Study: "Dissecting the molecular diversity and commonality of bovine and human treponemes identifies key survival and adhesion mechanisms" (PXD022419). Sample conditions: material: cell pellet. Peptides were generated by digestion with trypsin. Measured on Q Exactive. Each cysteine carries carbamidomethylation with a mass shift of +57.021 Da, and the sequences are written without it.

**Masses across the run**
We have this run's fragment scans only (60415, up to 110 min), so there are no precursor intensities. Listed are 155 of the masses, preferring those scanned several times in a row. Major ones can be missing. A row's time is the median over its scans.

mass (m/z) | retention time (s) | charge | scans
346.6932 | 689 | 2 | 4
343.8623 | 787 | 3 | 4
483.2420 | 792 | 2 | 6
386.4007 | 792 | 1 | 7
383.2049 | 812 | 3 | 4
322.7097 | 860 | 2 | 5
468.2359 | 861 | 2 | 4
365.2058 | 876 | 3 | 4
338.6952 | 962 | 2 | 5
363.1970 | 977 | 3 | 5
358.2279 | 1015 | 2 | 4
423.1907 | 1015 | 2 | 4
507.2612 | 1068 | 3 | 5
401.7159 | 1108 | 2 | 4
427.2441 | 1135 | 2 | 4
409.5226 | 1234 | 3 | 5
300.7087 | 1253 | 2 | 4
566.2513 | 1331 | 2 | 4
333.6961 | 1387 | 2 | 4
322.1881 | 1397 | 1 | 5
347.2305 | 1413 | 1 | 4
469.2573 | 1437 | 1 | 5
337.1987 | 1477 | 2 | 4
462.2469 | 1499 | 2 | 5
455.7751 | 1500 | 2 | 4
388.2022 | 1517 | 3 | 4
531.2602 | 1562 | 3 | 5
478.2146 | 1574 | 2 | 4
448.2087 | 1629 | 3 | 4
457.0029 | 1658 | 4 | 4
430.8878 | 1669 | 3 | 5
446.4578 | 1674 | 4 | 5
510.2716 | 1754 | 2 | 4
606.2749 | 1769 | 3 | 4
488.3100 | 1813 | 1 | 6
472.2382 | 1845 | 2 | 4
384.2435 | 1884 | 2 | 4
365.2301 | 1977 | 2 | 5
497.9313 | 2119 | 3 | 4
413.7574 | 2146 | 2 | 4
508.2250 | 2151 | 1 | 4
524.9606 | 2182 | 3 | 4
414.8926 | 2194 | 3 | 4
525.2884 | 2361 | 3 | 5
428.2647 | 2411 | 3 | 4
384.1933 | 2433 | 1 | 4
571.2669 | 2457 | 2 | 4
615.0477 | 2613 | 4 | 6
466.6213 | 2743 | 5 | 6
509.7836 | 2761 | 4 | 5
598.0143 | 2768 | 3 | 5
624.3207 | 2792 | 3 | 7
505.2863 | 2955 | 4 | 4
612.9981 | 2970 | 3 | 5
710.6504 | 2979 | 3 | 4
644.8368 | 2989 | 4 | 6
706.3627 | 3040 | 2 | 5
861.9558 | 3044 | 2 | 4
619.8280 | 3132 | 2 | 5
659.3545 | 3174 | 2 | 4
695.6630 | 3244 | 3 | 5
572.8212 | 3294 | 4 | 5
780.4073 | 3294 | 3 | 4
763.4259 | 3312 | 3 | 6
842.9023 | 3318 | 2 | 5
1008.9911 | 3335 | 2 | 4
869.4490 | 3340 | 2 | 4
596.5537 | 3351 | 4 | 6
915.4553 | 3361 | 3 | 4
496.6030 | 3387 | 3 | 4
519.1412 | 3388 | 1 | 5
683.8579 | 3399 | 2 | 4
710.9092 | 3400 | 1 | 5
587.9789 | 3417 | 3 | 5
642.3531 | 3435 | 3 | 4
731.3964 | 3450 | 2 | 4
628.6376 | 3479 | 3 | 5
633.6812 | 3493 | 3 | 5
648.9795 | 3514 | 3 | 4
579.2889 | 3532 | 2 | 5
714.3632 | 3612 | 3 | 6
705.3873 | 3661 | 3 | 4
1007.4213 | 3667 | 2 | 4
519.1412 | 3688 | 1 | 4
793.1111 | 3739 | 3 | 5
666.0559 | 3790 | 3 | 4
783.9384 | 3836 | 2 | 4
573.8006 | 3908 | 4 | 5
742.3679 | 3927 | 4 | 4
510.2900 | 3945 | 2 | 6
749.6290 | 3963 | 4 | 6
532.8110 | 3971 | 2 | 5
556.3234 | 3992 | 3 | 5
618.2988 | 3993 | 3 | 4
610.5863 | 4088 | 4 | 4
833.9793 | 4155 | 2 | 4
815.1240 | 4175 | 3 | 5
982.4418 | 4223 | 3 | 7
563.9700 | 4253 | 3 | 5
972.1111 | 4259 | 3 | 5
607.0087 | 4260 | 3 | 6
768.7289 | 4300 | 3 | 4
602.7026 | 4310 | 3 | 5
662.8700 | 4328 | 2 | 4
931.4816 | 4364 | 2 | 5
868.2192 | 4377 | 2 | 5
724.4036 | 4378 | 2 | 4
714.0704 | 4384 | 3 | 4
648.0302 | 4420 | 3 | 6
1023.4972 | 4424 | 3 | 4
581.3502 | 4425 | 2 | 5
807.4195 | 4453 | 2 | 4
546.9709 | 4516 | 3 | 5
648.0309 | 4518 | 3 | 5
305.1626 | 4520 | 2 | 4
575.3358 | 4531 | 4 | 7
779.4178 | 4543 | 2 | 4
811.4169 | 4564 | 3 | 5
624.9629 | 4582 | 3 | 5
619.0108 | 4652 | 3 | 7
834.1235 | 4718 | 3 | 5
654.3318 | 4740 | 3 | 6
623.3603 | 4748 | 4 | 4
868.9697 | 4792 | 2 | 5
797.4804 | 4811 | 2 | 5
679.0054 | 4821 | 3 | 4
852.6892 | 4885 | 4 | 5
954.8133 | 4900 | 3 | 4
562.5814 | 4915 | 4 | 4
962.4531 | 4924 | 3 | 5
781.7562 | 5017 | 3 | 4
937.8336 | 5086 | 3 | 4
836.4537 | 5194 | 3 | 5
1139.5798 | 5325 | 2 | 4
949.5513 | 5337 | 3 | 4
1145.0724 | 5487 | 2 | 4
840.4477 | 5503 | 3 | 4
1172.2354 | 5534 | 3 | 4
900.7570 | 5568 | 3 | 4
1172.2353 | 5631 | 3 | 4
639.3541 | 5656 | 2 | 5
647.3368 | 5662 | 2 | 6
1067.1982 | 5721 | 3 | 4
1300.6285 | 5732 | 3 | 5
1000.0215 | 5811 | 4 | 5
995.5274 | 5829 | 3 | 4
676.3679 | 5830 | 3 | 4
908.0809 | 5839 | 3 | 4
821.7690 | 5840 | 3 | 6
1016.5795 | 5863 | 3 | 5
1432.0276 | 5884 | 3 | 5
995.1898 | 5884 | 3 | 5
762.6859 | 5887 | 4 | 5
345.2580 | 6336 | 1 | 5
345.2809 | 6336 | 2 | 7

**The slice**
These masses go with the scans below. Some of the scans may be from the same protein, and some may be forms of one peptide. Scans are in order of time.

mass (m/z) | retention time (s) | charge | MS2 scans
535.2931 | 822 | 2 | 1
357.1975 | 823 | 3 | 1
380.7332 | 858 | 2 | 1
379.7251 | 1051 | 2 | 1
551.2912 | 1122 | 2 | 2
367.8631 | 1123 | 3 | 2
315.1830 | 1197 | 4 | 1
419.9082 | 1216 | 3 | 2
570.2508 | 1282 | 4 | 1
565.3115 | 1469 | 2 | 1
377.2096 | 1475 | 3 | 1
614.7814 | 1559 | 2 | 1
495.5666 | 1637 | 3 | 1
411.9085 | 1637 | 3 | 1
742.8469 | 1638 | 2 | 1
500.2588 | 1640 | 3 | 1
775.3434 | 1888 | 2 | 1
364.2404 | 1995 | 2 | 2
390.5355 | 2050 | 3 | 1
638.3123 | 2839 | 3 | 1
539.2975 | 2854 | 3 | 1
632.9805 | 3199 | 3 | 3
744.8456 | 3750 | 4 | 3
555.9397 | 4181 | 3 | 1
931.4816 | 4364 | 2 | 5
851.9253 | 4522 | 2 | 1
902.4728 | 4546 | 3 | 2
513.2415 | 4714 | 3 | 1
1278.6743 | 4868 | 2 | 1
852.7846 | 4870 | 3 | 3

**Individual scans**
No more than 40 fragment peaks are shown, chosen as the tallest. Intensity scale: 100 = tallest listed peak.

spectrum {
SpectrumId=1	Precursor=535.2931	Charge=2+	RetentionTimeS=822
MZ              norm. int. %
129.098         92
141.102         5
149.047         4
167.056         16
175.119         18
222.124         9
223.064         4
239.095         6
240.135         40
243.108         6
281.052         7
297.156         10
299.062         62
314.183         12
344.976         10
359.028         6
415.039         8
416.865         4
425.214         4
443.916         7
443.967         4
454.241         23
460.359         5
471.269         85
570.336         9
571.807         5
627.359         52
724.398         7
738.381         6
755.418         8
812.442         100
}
Call: EKGQGVPAQR (high, 99%)
Protein: Chaperone protein DnaJ (dnaJ, A0A0B7GUY6, Treponema phagedenis)
Fragment annotation: 175.119 y_1, 240.135 b_2-H2O, 243.108 int. GQG, 297.156 b_3-H2O, 314.183 y_6²⁺, 425.214 b_4-H2O, 454.241 y_4-NH3, 471.269 y_4, 570.336 y_5, 627.359 y_6, 738.381 y_7-NH3, 755.418 y_7, 812.442 y_8

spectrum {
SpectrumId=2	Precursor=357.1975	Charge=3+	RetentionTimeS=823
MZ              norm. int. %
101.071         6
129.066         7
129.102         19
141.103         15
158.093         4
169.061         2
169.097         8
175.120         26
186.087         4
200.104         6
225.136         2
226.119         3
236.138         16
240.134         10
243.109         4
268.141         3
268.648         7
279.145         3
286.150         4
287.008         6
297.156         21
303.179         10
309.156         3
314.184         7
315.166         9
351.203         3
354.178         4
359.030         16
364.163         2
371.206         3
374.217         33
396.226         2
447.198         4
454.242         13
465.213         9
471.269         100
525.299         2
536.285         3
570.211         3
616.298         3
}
Same neutral mass as scan 1, in a different charge state and at about the same time. Shared peaks include that scan's y_1, y_4 and y_6²⁺.
Call: EKGQGVPAQR (high, 99%)
Protein: Chaperone protein DnaJ (dnaJ, A0A0B7GUY6, Treponema phagedenis)
Fragment annotation: 101.071 imm Q, 141.103 int. PA-CO, 158.093 y_1-NH3, 169.097 int. PA, 175.120 y_1, 186.087 int. GQ, 200.104 int. AQ, 236.138 y_4²⁺, 240.134 b_2-H2O, 243.109 int. GQG, 286.150 y_2-NH3, 297.156 b_3-H2O, 303.179 y_2, 314.184 y_6²⁺, 315.166 b_3, 371.206 int. KGQG, 374.217 y_3, 396.226 int. VPAQ, 454.242 y_4-NH3, 471.269 y_4

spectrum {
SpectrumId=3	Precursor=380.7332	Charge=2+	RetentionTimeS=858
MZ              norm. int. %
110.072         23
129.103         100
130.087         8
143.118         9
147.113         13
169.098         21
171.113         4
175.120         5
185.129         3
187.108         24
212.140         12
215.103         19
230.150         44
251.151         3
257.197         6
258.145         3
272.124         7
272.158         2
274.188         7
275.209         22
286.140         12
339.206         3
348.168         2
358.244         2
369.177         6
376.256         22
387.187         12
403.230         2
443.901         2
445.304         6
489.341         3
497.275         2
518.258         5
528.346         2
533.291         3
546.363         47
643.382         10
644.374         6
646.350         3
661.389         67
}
Call: VDGLTKK (high, 99%)
Protein: Major surface protein (FUT82_13720, A0AAE6IVI7, Treponema phagedenis)
Fragment annotation: 129.103 y_1-H2O, 130.087 y_1-NH3, 143.118 int. GL-CO, 147.113 y_1, 171.113 int. GL, 187.108 a_2, 212.140 int. TK-H2O, 215.103 b_2, 230.150 int. TK, 257.197 y_2-H2O, 272.124 b_3, 275.209 y_2, 286.140 int. DGL, 358.244 y_3-H2O, 376.256 y_3, 387.187 int. DGLT, 489.341 y_4, 528.346 y_5-H2O, 546.363 y_5, 643.382 y_6-H2O, 661.389 y_6

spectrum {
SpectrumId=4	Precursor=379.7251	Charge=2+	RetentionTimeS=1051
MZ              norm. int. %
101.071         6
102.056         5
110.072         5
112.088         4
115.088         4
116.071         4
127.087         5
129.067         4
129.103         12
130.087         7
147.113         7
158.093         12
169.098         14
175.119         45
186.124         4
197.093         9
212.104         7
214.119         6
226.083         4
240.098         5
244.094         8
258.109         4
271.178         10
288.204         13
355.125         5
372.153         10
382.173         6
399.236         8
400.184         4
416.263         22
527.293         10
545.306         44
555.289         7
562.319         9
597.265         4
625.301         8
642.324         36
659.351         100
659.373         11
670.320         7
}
Call: VPNSTIK (fairly high, 90%)
Protein: Leucine-rich repeat domain-containing protein (TPHV1_60026, A0A0B7GX04, Treponema phagedenis)
Fragment annotation: 129.103 y_1-H2O, 130.087 y_1-NH3, 147.113 y_1, 562.319 y_5, 659.373 y_6

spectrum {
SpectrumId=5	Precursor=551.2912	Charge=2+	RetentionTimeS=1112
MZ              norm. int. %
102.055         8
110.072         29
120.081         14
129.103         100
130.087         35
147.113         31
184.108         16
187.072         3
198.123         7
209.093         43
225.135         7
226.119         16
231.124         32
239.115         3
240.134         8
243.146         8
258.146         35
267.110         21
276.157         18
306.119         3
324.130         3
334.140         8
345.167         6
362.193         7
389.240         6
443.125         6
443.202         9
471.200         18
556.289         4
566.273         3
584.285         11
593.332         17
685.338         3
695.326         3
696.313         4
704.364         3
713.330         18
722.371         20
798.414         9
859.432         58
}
Call: NKHEGFIEK (high, 99%)
Protein: Major surface protein (FUT82_13720, A0AAE6IVI7, Treponema phagedenis)
Fragment annotation: 102.055 imm E, 110.072 imm H, 120.081 imm F, 129.103 y_1-H2O, 130.087 y_1-NH3, 147.113 y_1, 187.072 int. EG, 225.135 b_2-H2O, 226.119 b_2-NH3, 239.115 int. HE-CO, 243.146 b_2, 258.146 y_2-H2O, 267.110 int. HE, 276.157 y_2, 306.119 int. HEG-H2O, 324.130 int. HEG, 334.140 int. EGF, 362.193 b_3-H2O, 389.240 y_3, 471.200 int. HEGF, 566.273 b_5, 593.332 y_5, 695.326 b_6-H2O, 696.313 b_6-NH3, 704.364 y_6-H2O, 713.330 b_6, 722.371 y_6, 859.432 y_7

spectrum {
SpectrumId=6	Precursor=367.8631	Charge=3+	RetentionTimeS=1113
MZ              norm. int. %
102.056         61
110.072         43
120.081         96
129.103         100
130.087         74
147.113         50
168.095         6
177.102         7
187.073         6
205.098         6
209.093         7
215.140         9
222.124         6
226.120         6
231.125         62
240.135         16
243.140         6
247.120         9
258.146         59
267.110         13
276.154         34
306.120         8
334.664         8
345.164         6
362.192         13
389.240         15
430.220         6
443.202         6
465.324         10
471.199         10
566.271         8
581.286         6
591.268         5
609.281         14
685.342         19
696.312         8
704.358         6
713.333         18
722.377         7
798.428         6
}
The same neutral mass as scan 5, in a different charge state and at about the same time. The peaks in common include scan 5's b_5, b_6, y_1, y_2, y_3 and y_6.
Call: NKHEGFIEK (high, 99%)
Protein: Major surface protein (FUT82_13720, A0AAE6IVI7, Treponema phagedenis)
Fragment annotation: 102.056 imm E, 110.072 imm H, 120.081 imm F, 129.103 y_1-H2O, 130.087 y_1-NH3, 147.113 y_1, 177.102 int. GF-CO, 187.073 int. EG, 205.098 int. GF, 226.120 b_2-NH3, 258.146 y_2-H2O, 267.110 int. HE, 276.154 y_2, 362.192 precursor-NH3³⁺, 389.240 y_3, 430.220 y_7²⁺, 471.199 int. HEGF, 566.271 b_5, 685.342 a_6, 696.312 b_6-NH3, 704.358 y_6-H2O, 713.333 b_6, 722.377 y_6

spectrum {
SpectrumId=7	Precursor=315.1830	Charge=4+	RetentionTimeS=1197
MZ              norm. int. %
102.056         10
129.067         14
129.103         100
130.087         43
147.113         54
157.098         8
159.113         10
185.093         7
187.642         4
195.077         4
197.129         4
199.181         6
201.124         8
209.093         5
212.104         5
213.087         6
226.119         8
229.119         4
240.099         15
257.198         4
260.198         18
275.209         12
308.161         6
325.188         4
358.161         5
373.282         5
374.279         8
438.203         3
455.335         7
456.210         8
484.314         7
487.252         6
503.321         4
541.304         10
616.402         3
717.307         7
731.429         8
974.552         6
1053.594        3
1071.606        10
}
Call: VSPDKDLEVKK (high, 99%)
Protein: Major surface protein (FUT82_13720, A0AAE6IVI7, Treponema phagedenis)
Fragment annotation: 102.056 imm E, 129.103 y_1-H2O, 130.087 y_1-NH3, 147.113 y_1, 159.113 a_2, 187.642 y_3²⁺, 257.198 y_2-H2O, 275.209 y_2, 358.161 int. DLE, 374.279 y_3, 456.210 int. PDKD, 503.321 y_4, 616.402 y_5, 731.429 y_6, 974.552 y_8, 1053.594 y_9-H2O, 1071.606 y_9

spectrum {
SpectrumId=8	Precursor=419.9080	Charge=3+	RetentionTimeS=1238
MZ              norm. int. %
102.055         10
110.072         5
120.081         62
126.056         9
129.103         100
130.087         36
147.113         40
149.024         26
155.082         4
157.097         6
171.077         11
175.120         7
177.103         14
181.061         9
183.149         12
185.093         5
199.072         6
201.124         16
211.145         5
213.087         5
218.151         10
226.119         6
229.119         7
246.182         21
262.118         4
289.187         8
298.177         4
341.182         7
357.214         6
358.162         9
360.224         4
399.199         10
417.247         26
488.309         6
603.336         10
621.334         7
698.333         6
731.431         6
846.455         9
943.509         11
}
Call: KVSPDKDLEVK (high, 99%)
Protein: Major surface protein (FUT82_13720, A0AAE6IVI7, Treponema phagedenis)
Fragment annotation: 102.055 imm E, 129.103 y_1-H2O, 130.087 y_1-NH3, 147.113 y_1, 211.145 b_2-NH3, 246.182 y_2, 298.177 b_3-NH3, 341.182 int. PDK, 357.214 y_3-H2O, 358.162 int. DLE, 488.309 y_4, 603.336 y_5, 698.333 int. PDKDLE, 731.431 y_6, 846.455 y_7, 943.509 y_8
Looks chimeric with: ESGFGAAAK, 2+, precursor 419.21. Ions: 218.151 y_2, 289.187 y_3, 360.224 y_4, 417.247 y_5, 621.334 y_7

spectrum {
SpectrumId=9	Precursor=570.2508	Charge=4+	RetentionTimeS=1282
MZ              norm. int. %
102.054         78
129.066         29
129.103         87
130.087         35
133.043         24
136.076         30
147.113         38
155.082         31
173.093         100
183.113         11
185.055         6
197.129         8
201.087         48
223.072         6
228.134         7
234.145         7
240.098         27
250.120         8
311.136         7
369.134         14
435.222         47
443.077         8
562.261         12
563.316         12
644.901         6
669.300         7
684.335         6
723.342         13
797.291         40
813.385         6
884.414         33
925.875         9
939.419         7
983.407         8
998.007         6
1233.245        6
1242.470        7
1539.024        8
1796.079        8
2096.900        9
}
Call: AELNYSRDETCSECKGSGSK (fairly high, 90%)
Protein: Chaperone protein DnaJ (dnaJ, A0A0B7GUY6, Treponema phagedenis)
Fragment annotation: 102.054 imm E, 129.103 y_1-H2O, 130.087 y_1-NH3, 133.043 imm C(cam), 136.076 imm Y, 147.113 y_1, 173.093 a_2, 201.087 b_2, 228.134 int. LN, 234.145 y_2, 435.222 y_5, 563.316 y_6, 723.342 y_7, 939.419 y_9

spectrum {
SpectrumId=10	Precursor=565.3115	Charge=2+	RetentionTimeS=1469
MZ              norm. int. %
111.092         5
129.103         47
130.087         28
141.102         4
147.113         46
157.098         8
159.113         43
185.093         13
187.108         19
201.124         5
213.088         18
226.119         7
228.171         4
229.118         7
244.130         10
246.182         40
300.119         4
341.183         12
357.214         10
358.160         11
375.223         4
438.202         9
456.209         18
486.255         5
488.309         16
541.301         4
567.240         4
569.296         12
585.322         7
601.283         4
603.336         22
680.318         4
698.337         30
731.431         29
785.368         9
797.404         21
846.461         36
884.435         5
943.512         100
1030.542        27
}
Against scan 8, the neutral mass is about 128.09 Da lighter. The peaks in common include that scan's y_1, y_2, y_4, y_5, y_6, y_7 and y_8.
Call: VSPDKDLEVK (high, 99%)
Protein: Major surface protein (FUT82_13720, A0AAE6IVI7, Treponema phagedenis)
Fragment annotation: 129.103 y_1-H2O, 130.087 y_1-NH3, 147.113 y_1, 157.098 int. SP-CO, 159.113 a_2, 185.093 int. SP, 187.108 b_2, 201.124 int. DL-CO, 213.088 int. PD, 228.171 y_2-H2O, 229.118 int. DL, 244.130 int. DK, 246.182 y_2, 300.119 int. SPD, 341.183 int. PDK, 357.214 y_3-H2O, 358.160 int. DLE, 375.223 y_3, 456.209 int. PDKD, 486.255 int. KDLE, 488.309 y_4, 569.296 int. PDKDL, 585.322 y_5-H2O, 603.336 y_5, 698.337 int. PDKDLE, 731.431 y_6, 846.461 y_7, 884.435 b_8, 943.512 y_8, 1030.542 y_9

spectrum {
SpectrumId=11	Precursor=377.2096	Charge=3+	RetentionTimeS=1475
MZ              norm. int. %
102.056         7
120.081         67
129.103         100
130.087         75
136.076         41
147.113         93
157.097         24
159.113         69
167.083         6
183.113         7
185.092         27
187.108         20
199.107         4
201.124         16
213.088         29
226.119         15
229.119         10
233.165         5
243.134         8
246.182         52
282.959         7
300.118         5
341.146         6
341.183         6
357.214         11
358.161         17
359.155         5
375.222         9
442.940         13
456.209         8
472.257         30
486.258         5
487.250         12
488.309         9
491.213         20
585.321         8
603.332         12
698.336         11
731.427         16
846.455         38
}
Same neutral mass as scan 10, in a different charge state and at about the same time. Recurring here: scan 10's b_2, y_1, y_2, y_3, y_4, y_5, y_6 and y_7.
Call: VSPDKDLEVK (high, 99%)
Protein: Major surface protein (FUT82_13720, A0AAE6IVI7, Treponema phagedenis)
Fragment annotation: 102.056 imm E, 129.103 y_1-H2O, 130.087 y_1-NH3, 147.113 y_1, 157.097 int. SP-CO, 159.113 a_2, 167.083 int. SP-H2O, 185.092 int. SP, 187.108 b_2, 201.124 int. DL-CO, 213.088 int. PD, 229.119 int. DL, 243.134 int. LE, 246.182 y_2, 300.118 int. SPD, 341.183 int. PDK, 357.214 y_3-H2O, 358.161 int. DLE, 359.155 int. DKD, 375.222 y_3, 456.209 int. PDKD, 472.257 y_8²⁺, 486.258 int. KDLE, 488.309 y_4, 585.321 y_5-H2O, 603.332 y_5, 698.336 int. PDKDLE, 731.427 y_6, 846.455 y_7

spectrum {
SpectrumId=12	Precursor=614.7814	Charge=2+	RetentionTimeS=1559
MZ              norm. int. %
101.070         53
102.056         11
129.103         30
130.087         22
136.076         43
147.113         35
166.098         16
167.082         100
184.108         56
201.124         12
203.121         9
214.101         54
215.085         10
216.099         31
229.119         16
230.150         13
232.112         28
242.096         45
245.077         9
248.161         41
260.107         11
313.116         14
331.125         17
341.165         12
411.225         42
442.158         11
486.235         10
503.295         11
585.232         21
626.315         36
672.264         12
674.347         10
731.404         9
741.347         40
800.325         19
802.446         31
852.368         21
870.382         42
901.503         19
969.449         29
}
Call: QMVEDSQYTK (high, 99%)
Protein: Leucine-rich repeat domain-containing protein (TPHV1_60026, A0A0B7GX04, Treponema phagedenis)
Fragment annotation: 101.070 a_1, 102.056 imm E, 129.103 y_1-H2O, 130.087 y_1-NH3, 136.076 imm Y, 147.113 y_1, 201.124 int. VE-CO, 216.099 int. SQ, 229.119 int. VE, 230.150 y_2-H2O, 232.112 a_2, 242.096 b_2-H2O, 245.077 int. ED, 248.161 y_2, 260.107 b_2, 313.116 int. DSQ-H2O, 331.125 int. DSQ, 341.165 b_3-H2O, 411.225 y_3, 585.232 b_5-H2O, 626.315 y_5, 672.264 b_6-H2O, 741.347 y_6, 800.325 b_7-H2O, 852.368 y_7-H2O, 870.382 y_7, 969.449 y_8

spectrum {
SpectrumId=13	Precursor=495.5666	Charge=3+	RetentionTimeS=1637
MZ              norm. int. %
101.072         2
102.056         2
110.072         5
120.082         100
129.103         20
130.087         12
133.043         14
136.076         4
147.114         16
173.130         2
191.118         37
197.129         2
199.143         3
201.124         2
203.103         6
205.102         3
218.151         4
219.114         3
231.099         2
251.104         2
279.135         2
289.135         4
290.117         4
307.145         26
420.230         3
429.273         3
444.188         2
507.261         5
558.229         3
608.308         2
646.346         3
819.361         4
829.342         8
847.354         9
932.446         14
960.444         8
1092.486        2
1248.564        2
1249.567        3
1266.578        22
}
Call: AFGDRDNTTSLCK (high, 99%)
Protein: Leucine-rich repeat domain-containing protein (TPHV1_60026, A0A0B7GX04, Treponema phagedenis)
Fragment annotation: 120.082 imm F, 129.103 y_1-H2O, 130.087 y_1-NH3, 133.043 imm C(cam), 147.114 y_1, 173.130 int. SL-CO, 191.118 a_2, 201.124 int. SL, 203.103 int. TT, 219.114 b_2, 289.135 y_2-H2O, 290.117 y_2-NH3, 307.145 y_2, 420.230 y_3, 444.188 int. GDRD, 507.261 y_4, 608.308 y_5, 1248.564 y_11-H2O, 1249.567 y_11-H2O M+1, 1266.578 y_11

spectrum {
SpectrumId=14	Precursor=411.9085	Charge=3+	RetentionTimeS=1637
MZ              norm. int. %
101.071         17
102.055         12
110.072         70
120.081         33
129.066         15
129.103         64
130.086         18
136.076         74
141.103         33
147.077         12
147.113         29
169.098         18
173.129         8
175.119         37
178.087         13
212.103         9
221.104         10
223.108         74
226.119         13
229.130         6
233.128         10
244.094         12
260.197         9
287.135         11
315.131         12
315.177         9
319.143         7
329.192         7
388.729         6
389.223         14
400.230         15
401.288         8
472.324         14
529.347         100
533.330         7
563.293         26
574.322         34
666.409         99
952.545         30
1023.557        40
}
Call: IPAGTQHGALIR (high, 99%)
Protein: Chaperone protein DnaJ (dnaJ, A0A0B7GUY6, Treponema phagedenis)
Fragment annotation: 101.071 imm Q, 110.072 imm H, 175.119 y_1, 226.119 int. PAG, 287.135 int. GTQ, 389.223 y_7-NH3²⁺, 401.288 y_3, 472.324 y_4, 529.347 y_5, 666.409 y_6, 952.545 y_9

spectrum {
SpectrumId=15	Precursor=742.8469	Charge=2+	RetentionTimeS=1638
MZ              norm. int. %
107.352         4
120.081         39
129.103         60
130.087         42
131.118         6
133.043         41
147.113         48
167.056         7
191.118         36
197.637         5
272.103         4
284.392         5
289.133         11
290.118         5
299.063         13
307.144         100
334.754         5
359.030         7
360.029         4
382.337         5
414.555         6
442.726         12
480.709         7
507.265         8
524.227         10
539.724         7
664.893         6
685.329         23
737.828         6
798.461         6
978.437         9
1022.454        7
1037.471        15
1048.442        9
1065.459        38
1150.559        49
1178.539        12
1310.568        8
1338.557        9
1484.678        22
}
Same neutral mass as scan 13, in a different charge state and at about the same time. The peaks in common include scan 13's y_1, y_2 and y_4.
Call: AFGDRDNTTSLCK (fairly high, 90%)
Protein: Leucine-rich repeat domain-containing protein (TPHV1_60026, A0A0B7GX04, Treponema phagedenis)
Fragment annotation: 120.081 imm F, 129.103 y_1-H2O, 130.087 y_1-NH3, 133.043 imm C(cam), 147.113 y_1, 191.118 a_2, 289.133 y_2-H2O, 290.118 y_2-NH3, 307.144 y_2, 480.709 b_9-H2O²⁺, 507.265 y_4, 524.227 b_10-H2O²⁺, 978.437 b_9, 1037.471 a_10, 1048.442 b_10-NH3, 1065.459 b_10, 1178.539 b_11, 1338.557 b_12, 1484.678 precursor

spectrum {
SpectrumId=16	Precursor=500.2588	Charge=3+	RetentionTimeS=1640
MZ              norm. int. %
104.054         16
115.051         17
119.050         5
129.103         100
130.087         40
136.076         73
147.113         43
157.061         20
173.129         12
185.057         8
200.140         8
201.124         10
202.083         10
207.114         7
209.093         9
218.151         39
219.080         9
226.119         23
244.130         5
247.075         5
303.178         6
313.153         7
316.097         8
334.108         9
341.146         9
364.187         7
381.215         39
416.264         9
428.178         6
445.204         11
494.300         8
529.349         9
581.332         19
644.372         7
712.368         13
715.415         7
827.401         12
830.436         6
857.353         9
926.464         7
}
Call: SNKDKVDMSIYAK (high, 99%)
Protein: Major surface protein (FUT82_13720, A0AAE6IVI7, Treponema phagedenis)
Fragment annotation: 104.054 imm M, 129.103 y_1-H2O, 130.087 y_1-NH3, 136.076 imm Y, 147.113 y_1, 185.057 b_2-NH3, 200.140 y_2-H2O, 201.124 y_2-NH3, 202.083 b_2, 218.151 y_2, 219.080 int. MS, 244.130 int. KD, 247.075 int. DM, 313.153 b_3-NH3, 316.097 int. DMS-H2O, 334.108 int. DMS, 364.187 y_3-NH3, 381.215 y_3, 428.178 b_4-NH3, 445.204 b_4, 494.300 y_4, 581.332 y_5, 712.368 y_6, 827.401 y_7, 926.464 y_8
Looks chimeric with: GNDGEIIAGR, 2+, precursor 501.26. Ions: 303.178 y_3, 416.264 y_4, 529.349 y_5, 715.415 y_7, 830.436 y_8

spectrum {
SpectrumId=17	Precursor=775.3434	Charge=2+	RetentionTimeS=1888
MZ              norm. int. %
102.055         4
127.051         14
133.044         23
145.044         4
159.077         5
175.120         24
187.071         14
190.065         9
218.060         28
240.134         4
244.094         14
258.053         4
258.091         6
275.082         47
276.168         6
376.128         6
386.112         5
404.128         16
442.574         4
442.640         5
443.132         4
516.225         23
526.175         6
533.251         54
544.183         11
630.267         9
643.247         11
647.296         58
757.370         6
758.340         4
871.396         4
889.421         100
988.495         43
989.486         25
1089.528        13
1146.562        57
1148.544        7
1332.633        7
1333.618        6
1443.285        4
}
Call: CGGEGTVIENPCTR (high, 99%)
Protein: Chaperone protein DnaJ (dnaJ, A0A0B7GUY6, Treponema phagedenis)
Fragment annotation: 102.055 imm E, 133.044 a_1, 159.077 int. GT, 175.120 y_1, 187.071 int. GE, 190.065 a_2, 218.060 b_2, 244.094 int. EN, 258.091 int. PC, 275.082 b_3, 276.168 y_2, 376.128 a_4, 386.112 b_4-H2O, 404.128 b_4, 443.132 b_5-H2O, 516.225 y_4-NH3, 533.251 y_4, 544.183 b_6-H2O, 630.267 y_5-NH3, 643.247 b_7-H2O, 647.296 y_5, 889.421 y_7, 988.495 y_8, 1146.562 y_10, 1332.633 y_12

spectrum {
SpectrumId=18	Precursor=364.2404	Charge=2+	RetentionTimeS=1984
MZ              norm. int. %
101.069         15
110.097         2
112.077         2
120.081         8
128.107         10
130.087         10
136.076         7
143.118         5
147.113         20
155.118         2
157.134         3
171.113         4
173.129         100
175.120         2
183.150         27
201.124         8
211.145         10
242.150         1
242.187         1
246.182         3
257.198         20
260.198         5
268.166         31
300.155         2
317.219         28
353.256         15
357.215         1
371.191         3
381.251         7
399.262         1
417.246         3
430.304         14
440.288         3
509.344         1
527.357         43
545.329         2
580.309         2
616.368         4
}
Call: TVPIGLK (fairly high, 90%)
Protein: Major surface protein (FUT82_13720, A0AAE6IVI7, Treponema phagedenis)
Fragment annotation: 130.087 y_1-NH3, 143.118 int. IG-CO, 147.113 y_1, 171.113 int. IG, 173.129 a_2, 183.150 int. PI-CO, 201.124 b_2, 211.145 int. PI, 242.187 y_2-H2O, 260.198 y_2, 268.166 int. PIG, 317.219 y_3, 381.251 int. PIGL, 430.304 y_4, 527.357 y_5

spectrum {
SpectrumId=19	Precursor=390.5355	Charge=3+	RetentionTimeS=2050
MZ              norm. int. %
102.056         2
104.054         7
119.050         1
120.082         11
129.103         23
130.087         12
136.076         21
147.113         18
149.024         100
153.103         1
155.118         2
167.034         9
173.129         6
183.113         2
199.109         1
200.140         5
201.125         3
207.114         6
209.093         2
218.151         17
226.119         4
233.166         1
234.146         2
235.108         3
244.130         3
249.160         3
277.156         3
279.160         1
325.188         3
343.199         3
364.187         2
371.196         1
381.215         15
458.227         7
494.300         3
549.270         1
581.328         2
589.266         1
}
Compared with scan 16, the neutral mass is about 329.17 Da lighter. Shared peaks include that scan's y_1, y_2, y_3, y_4 and y_5.
Call: DKVDMSIYAK (high, 99%)
Protein: Major surface protein (FUT82_13720, A0AAE6IVI7, Treponema phagedenis)
Fragment annotation: 104.054 imm M, 129.103 y_1-H2O, 130.087 y_1-NH3, 136.076 imm Y, 147.113 y_1, 200.140 y_2-H2O, 201.125 y_2-NH3, 218.151 y_2, 226.119 b_2-H2O, 244.130 b_2, 325.188 b_3-H2O, 343.199 b_3, 364.187 y_3-NH3, 381.215 y_3, 458.227 b_4, 494.300 y_4, 581.328 y_5, 589.266 b_5

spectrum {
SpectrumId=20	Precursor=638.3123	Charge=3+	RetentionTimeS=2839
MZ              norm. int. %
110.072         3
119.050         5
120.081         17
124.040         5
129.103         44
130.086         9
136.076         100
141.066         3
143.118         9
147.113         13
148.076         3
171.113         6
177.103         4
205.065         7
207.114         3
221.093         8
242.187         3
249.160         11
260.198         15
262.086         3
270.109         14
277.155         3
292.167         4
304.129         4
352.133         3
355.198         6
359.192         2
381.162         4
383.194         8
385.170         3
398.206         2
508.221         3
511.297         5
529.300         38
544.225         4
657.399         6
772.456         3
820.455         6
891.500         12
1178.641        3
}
Call: YGM(ox)GFYTSVAYKPGDLK (high, 99%)
Protein: Major surface protein (FUT82_13720, A0AAE6IVI7, Treponema phagedenis)
Fragment annotation: 120.081 imm F, 129.103 y_1-H2O, 130.086 y_1-NH3, 136.076 imm Y, 143.118 int. VA-CO, 147.113 y_1, 171.113 int. VA, 205.065 int. GM(ox), 221.093 b_2, 242.187 y_2-H2O, 260.198 y_2, 262.086 int. GM(ox)G, 270.109 int. PGD, 292.167 int. YK, 304.129 b_3-CH4SO, 352.133 int. M(ox)GF, 359.192 int. TSVA, 383.194 int. PGDL, 398.206 int. KPGD, 508.221 b_5-CH4SO, 529.300 y_5, 657.399 y_6, 820.455 y_7, 891.500 y_8, 1178.641 y_11

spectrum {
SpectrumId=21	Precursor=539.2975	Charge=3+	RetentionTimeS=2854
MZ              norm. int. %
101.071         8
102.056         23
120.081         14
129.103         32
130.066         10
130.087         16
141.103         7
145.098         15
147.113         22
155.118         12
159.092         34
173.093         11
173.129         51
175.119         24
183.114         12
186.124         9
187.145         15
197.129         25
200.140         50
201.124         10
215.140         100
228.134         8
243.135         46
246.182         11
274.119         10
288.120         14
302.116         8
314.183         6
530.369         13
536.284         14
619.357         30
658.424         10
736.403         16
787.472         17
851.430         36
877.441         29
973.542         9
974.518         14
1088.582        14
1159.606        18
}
Call: LELTADWEQGKVVK (high, 99%)
Protein: Major surface protein (FUT82_13720, A0AAE6IVI7, Treponema phagedenis)
Fragment annotation: 101.071 imm Q, 102.056 imm E, 129.103 y_1-H2O, 130.087 y_1-NH3, 145.098 int. TA-CO, 147.113 y_1, 159.092 imm W, 173.093 int. TA, 173.129 y_3²⁺, 186.124 int. GK, 215.140 a_2, 243.135 b_2, 246.182 y_2, 274.119 int. DW-CO, 288.120 int. TAD, 302.116 int. DW, 314.183 int. QGK, 530.369 y_5, 536.284 y_9-NH3²⁺, 658.424 y_6, 787.472 y_7, 973.542 y_8, 1088.582 y_9, 1159.606 y_10

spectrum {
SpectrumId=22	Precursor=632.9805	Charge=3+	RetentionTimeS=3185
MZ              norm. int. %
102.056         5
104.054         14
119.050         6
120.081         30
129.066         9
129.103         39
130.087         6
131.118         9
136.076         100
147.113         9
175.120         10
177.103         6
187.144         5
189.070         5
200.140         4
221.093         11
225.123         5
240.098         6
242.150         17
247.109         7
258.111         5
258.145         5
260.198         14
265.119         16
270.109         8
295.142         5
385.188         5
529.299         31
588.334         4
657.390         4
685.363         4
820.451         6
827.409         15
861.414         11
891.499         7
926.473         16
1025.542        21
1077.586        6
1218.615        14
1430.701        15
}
Compared with scan 20, this peptide measures about 16.00 Da lighter. The peaks in common include scan 20's b_2, y_1, y_2, y_5, y_6, y_7 and y_8.
Call: YGMGFYTSVAYKPGDLK (high, 99%)
Protein: Major surface protein (FUT82_13720, A0AAE6IVI7, Treponema phagedenis)
Fragment annotation: 104.054 imm M, 120.081 imm F, 129.103 y_1-H2O, 130.087 y_1-NH3, 136.076 imm Y, 147.113 y_1, 189.070 int. GM, 221.093 b_2, 247.109 int. YT-H2O, 258.145 int. SVA, 260.198 y_2, 265.119 int. YT, 270.109 int. PGD, 529.299 y_5, 657.390 y_6, 820.451 y_7, 891.499 y_8, 1077.586 y_10

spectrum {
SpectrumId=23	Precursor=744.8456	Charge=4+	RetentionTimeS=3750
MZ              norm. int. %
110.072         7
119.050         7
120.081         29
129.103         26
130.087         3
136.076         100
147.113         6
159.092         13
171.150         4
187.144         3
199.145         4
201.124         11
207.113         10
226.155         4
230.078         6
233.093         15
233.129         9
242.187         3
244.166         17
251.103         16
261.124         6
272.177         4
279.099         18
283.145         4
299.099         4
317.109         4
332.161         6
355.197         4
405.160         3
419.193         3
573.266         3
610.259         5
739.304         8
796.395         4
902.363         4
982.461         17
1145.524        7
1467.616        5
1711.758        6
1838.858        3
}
Call: YDINDSMWLKPYASFYGETNHAEPK (fairly high, 90%)
Protein: Major surface protein (FUT82_13720, A0AAE6IVI7, Treponema phagedenis)
Fragment annotation: 110.072 imm H, 120.081 imm F, 129.103 y_1-H2O, 130.087 y_1-NH3, 136.076 imm Y, 147.113 y_1, 159.092 imm W, 226.155 y_2-H2O, 230.078 int. ND, 233.129 int. PY-CO, 242.187 int. LK, 244.166 y_2, 251.103 a_2, 261.124 int. PY, 279.099 b_2, 299.099 int. NDS-H2O, 317.109 int. NDS, 332.161 int. PYA, 355.197 y_3-H2O, 405.160 int. SMW, 419.193 int. PYAS, 573.266 y_10²⁺, 796.395 y_7, 982.461 y_9, 1145.524 y_10, 1838.858 y_16

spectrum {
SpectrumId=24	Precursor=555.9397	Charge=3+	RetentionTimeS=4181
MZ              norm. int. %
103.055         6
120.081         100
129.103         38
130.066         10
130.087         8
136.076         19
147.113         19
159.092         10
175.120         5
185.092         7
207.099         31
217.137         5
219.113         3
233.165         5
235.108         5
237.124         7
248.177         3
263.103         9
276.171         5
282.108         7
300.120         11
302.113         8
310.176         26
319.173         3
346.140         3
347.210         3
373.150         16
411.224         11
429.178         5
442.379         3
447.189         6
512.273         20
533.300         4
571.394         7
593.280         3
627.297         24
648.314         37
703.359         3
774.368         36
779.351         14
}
Call: KFAWDMLFDTTYK (high, 99%)
Protein: Major surface protein (FUT82_13720, A0AAE6IVI7, Treponema phagedenis)
Fragment annotation: 120.081 imm F, 129.103 y_1-H2O, 130.087 y_1-NH3, 136.076 imm Y, 147.113 y_1, 159.092 imm W, 219.113 int. FA, 235.108 int. FD-CO, 248.177 a_2, 263.103 int. FD, 276.171 b_2, 302.113 int. WD, 310.176 y_2, 347.210 b_3, 373.150 int. AWD, 411.224 y_3, 512.273 y_4, 627.297 y_5, 648.314 b_5, 774.368 y_6, 779.351 b_6

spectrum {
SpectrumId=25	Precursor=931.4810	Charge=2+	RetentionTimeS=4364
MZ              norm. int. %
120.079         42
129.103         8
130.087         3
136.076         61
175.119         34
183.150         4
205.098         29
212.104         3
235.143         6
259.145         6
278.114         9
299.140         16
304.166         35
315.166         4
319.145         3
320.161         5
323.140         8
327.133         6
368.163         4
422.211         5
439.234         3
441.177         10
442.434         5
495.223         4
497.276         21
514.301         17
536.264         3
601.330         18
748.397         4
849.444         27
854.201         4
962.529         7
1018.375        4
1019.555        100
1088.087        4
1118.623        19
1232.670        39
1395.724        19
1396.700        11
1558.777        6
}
Call: FGVYYNVGLTFSPLER (high, 99%)
Protein: Major surface protein (FUT82_13720, A0AAE6IVI7, Treponema phagedenis)
Fragment annotation: 120.079 imm F, 136.076 imm Y, 175.119 y_1, 205.098 b_2, 278.114 int. YN, 299.140 int. YY-CO, 304.166 b_3, 320.161 int. GVY, 327.133 int. YY, 441.177 int. YYN, 497.276 y_4-NH3, 514.301 y_4, 601.330 y_5, 748.397 y_6, 849.444 y_7, 962.529 y_8, 1019.555 y_9, 1118.623 y_10, 1232.670 y_11, 1395.724 y_12, 1558.777 b_14

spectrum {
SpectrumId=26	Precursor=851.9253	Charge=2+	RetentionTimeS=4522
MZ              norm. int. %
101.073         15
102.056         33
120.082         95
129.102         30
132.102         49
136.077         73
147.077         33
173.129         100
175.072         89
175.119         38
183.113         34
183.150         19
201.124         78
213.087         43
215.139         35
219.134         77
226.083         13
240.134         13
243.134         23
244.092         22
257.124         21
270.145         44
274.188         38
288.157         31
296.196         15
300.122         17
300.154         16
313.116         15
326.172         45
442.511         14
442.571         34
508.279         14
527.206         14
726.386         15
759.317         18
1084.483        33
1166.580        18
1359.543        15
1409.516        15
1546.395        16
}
Call: IEGENESPDLISLSSL (fairly high, 90%)
Protein: Chaperone protein DnaJ (dnaJ, A0A0B7GUY6, Treponema phagedenis)
Fragment annotation: 102.056 imm E, 132.102 y_1, 201.124 y_2-H2O, 215.139 a_2, 219.134 y_2, 243.134 b_2, 288.157 y_3-H2O, 300.122 int. SPD, 300.154 b_3, 326.172 int. PDL, 759.317 b_7, 1084.483 b_10

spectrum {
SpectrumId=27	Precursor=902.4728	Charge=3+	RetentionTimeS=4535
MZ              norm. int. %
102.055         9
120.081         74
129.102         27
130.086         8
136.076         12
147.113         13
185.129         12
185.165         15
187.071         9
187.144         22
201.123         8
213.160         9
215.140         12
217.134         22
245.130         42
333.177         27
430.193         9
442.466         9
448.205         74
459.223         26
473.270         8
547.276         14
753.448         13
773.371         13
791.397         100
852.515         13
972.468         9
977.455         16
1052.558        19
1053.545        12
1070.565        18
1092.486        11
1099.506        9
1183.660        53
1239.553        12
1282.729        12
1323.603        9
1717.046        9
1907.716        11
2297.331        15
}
Call: ITSEPVKDLSLVLAFDGEPFVN(deam)GEK (high, 99%)
Protein: Major surface protein (FUT82_13720, A0AAE6IVI7, Treponema phagedenis)
Fragment annotation: 102.055 imm E, 120.081 imm F, 129.102 y_1-H2O, 130.086 y_1-NH3, 147.113 y_1, 185.129 int. LA, 185.165 int. LV-CO, 187.071 int. GE, 187.144 a_2, 201.123 int. LS, 213.160 int. LV, 215.140 b_2, 217.134 int. PF-CO, 245.130 int. PF, 333.177 y_3, 430.193 y_4-H2O, 448.205 y_4, 459.223 int. PFVN(deam), 547.276 y_5, 791.397 y_7, 977.455 y_9, 1052.558 b_10-H2O, 1053.545 b_10-NH3, 1092.486 y_10, 1183.660 b_11, 1239.553 y_11, 1282.729 b_12

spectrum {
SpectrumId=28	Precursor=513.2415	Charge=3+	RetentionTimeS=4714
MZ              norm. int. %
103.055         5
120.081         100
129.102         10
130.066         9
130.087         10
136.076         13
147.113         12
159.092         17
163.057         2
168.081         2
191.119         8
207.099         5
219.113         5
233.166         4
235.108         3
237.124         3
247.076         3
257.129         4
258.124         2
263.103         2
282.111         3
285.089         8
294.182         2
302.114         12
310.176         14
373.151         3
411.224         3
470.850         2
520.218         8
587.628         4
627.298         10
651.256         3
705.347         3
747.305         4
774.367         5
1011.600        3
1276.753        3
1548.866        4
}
Compared with scan 24, the neutral mass is about 128.09 Da lighter. The peaks in common include that scan's y_1, y_2, y_3, y_5 and y_6. Moved by the same mass: that scan's b_3 to 219.113 (b_2 here), b_5 to 520.218 (b_4 here), b_6 to 651.256 (b_5 here).
Call: FAWDMLFDTTYK (high, 99%)
Protein: Major surface protein (FUT82_13720, A0AAE6IVI7, Treponema phagedenis)
Fragment annotation: 120.081 imm F, 129.102 y_1-H2O, 130.087 y_1-NH3, 136.076 imm Y, 147.113 y_1, 159.092 imm W, 191.119 a_2, 219.113 b_2, 235.108 int. FD-CO, 247.076 int. DM, 258.124 int. AW, 263.103 int. FD, 302.114 int. WD, 310.176 y_2, 373.151 int. AWD, 411.224 y_3, 520.218 b_4, 627.298 y_5, 651.256 b_5, 774.367 y_6

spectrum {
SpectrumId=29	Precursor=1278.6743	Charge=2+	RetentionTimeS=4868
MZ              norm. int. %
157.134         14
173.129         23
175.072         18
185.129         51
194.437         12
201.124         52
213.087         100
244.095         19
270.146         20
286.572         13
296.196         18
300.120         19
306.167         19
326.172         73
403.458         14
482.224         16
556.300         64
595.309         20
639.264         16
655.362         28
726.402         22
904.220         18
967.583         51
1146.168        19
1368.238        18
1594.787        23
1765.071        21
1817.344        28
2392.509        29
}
Call: ALLEEVAKIEGENESPDLISLSSL (fairly high, 90%)
Protein: Chaperone protein DnaJ (dnaJ, A0A0B7GUY6, Treponema phagedenis)
Fragment annotation: 157.134 a_2, 185.129 b_2, 201.124 y_2-H2O, 300.120 int. SPD, 306.167 y_3, 326.172 int. PDL, 556.300 b_5, 655.362 b_6, 726.402 b_7, 967.583 b_9, 1594.787 b_15-H2O

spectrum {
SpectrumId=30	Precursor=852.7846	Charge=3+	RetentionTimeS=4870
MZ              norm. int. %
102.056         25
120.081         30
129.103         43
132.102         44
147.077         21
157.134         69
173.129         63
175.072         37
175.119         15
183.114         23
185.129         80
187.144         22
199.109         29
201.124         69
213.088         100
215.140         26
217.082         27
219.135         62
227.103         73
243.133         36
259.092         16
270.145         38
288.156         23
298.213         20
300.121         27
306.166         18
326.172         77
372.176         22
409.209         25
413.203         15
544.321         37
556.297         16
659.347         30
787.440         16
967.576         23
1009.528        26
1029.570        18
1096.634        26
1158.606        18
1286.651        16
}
Same neutral mass as scan 29, in a different charge state and at about the same time. The peaks in common include that scan's b_2, b_5, b_9 and y_3.
Call: ALLEEVAKIEGENESPDLISLSSL (fairly high, 90%)
Protein: Chaperone protein DnaJ (dnaJ, A0A0B7GUY6, Treponema phagedenis)
Fragment annotation: 102.056 imm E, 132.102 y_1, 157.134 a_2, 185.129 b_2, 201.124 y_2-H2O, 219.135 y_2, 288.156 y_3-H2O, 298.213 b_3, 300.121 int. SPD, 306.166 y_3, 326.172 int. PDL, 372.176 int. LEE, 413.203 int. SPDL, 556.297 b_5, 967.576 b_9, 1096.634 b_10
Looks chimeric with: KIDGFSFTIPEVTISEEDIQEELKDIQQR, 4+, precursor 852.69. Ions: 175.119 y_1, 544.321 y_4, 659.347 y_5, 787.440 y_6, 1029.570 y_8, 1158.606 y_9

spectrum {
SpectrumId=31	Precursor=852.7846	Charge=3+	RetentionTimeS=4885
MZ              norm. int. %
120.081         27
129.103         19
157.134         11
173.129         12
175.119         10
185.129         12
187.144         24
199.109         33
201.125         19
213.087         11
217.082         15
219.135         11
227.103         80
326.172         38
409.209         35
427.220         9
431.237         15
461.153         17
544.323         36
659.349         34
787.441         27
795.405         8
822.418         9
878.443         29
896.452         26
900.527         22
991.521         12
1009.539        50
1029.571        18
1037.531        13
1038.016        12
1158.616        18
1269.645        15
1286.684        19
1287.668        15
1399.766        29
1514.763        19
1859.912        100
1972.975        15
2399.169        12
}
Call: ALLEEVAKIEGENESPDLISLSSL (low, 60%) / anything else (low, 40%)
Protein: Chaperone protein DnaJ (dnaJ, A0A0B7GUY6, Treponema phagedenis), if the peptide is right
Fragment annotation: 157.134 a_2, 185.129 b_2, 201.125 y_2-H2O, 219.135 y_2
Looks chimeric with: KIDGFSFTIPEVTISEEDIQEELKDIQQR, 4+, precursor 852.69. Ions: 175.119 y_1, 431.237 y_3, 544.323 y_4, 659.349 y_5, 787.441 y_6, 795.405 b_7, 896.452 b_8, 900.527 y_7, 1009.539 b_9, 1029.571 y_8, 1158.616 y_9, 1972.975 y_16

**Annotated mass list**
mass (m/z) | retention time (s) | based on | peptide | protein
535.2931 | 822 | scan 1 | EKGQGVPAQR | dnaJ
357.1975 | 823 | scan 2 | EKGQGVPAQR | dnaJ
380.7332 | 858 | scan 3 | VDGLTKK | Major surface protein (A0AAE6IVI7)
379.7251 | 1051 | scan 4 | VPNSTIK | Leucine-rich repeat domain-containing protein (A0A0B7GX04)
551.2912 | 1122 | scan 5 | NKHEGFIEK | Major surface protein (A0AAE6IVI7)
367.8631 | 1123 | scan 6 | NKHEGFIEK | Major surface protein (A0AAE6IVI7)
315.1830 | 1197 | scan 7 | VSPDKDLEVKK | Major surface protein (A0AAE6IVI7)
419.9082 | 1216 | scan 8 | KVSPDKDLEVK | Major surface protein (A0AAE6IVI7)
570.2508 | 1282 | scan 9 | AELNYSRDETCSECKGSGSK | dnaJ
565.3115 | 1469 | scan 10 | VSPDKDLEVK | Major surface protein (A0AAE6IVI7)
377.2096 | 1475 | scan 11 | VSPDKDLEVK | Major surface protein (A0AAE6IVI7)
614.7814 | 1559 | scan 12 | QMVEDSQYTK | Leucine-rich repeat domain-containing protein (A0A0B7GX04)
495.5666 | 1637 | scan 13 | AFGDRDNTTSLCK | Leucine-rich repeat domain-containing protein (A0A0B7GX04)
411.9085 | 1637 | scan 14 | IPAGTQHGALIR | dnaJ
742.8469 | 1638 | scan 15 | AFGDRDNTTSLCK | Leucine-rich repeat domain-containing protein (A0A0B7GX04)
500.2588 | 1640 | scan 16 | SNKDKVDMSIYAK | Major surface protein (A0AAE6IVI7)
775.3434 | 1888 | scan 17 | CGGEGTVIENPCTR | dnaJ
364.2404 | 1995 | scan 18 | TVPIGLK | Major surface protein (A0AAE6IVI7)
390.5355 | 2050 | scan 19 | DKVDMSIYAK | Major surface protein (A0AAE6IVI7)
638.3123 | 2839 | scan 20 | YGM(ox)GFYTSVAYKPGDLK | Major surface protein (A0AAE6IVI7)
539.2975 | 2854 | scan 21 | LELTADWEQGKVVK | Major surface protein (A0AAE6IVI7)
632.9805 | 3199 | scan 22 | YGMGFYTSVAYKPGDLK | Major surface protein (A0AAE6IVI7)
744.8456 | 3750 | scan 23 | YDINDSMWLKPYASFYGETNHAEPK | Major surface protein (A0AAE6IVI7)
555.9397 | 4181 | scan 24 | KFAWDMLFDTTYK | Major surface protein (A0AAE6IVI7)
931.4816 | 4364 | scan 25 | FGVYYNVGLTFSPLER | Major surface protein (A0AAE6IVI7)
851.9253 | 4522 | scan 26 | IEGENESPDLISLSSL | dnaJ
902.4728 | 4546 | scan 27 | ITSEPVKDLSLVLAFDGEPFVN(deam)GEK | Major surface protein (A0AAE6IVI7)
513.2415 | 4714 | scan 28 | FAWDMLFDTTYK | Major surface protein (A0AAE6IVI7)
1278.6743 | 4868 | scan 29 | ALLEEVAKIEGENESPDLISLSSL | dnaJ
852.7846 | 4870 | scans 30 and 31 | ALLEEVAKIEGENESPDLISLSSL | dnaJ

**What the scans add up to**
- Scans 1, 2, 9, 14, 17, 26, 29 and 30: 6 peptides of Chaperone protein DnaJ (dnaJ, A0A0B7GUY6, Treponema phagedenis). These scans cover residues 148-167, 199-212, 307-328 and 351-374 of its 374 residues. Scan 31 may belong here too.
- Scans 3, 5, 6, 7, 8, 10, 11, 16, 18, 19, 20, 21, 22, 23, 24, 25, 27 and 28: 15 peptides of Major surface protein (FUT82_13720, A0AAE6IVI7, Treponema phagedenis). These scans cover residues 300-311, 318-324, 333-349, 385-422, 439-451, 488-494 and 501-564 of its 582 residues.
- Scans 4, 12, 13 and 15: 3 peptides of Leucine-rich repeat domain-containing protein (TPHV1_60026, A0A0B7GX04, Treponema phagedenis). These scans cover residues 374-386 and 390-406 of its 421 residues.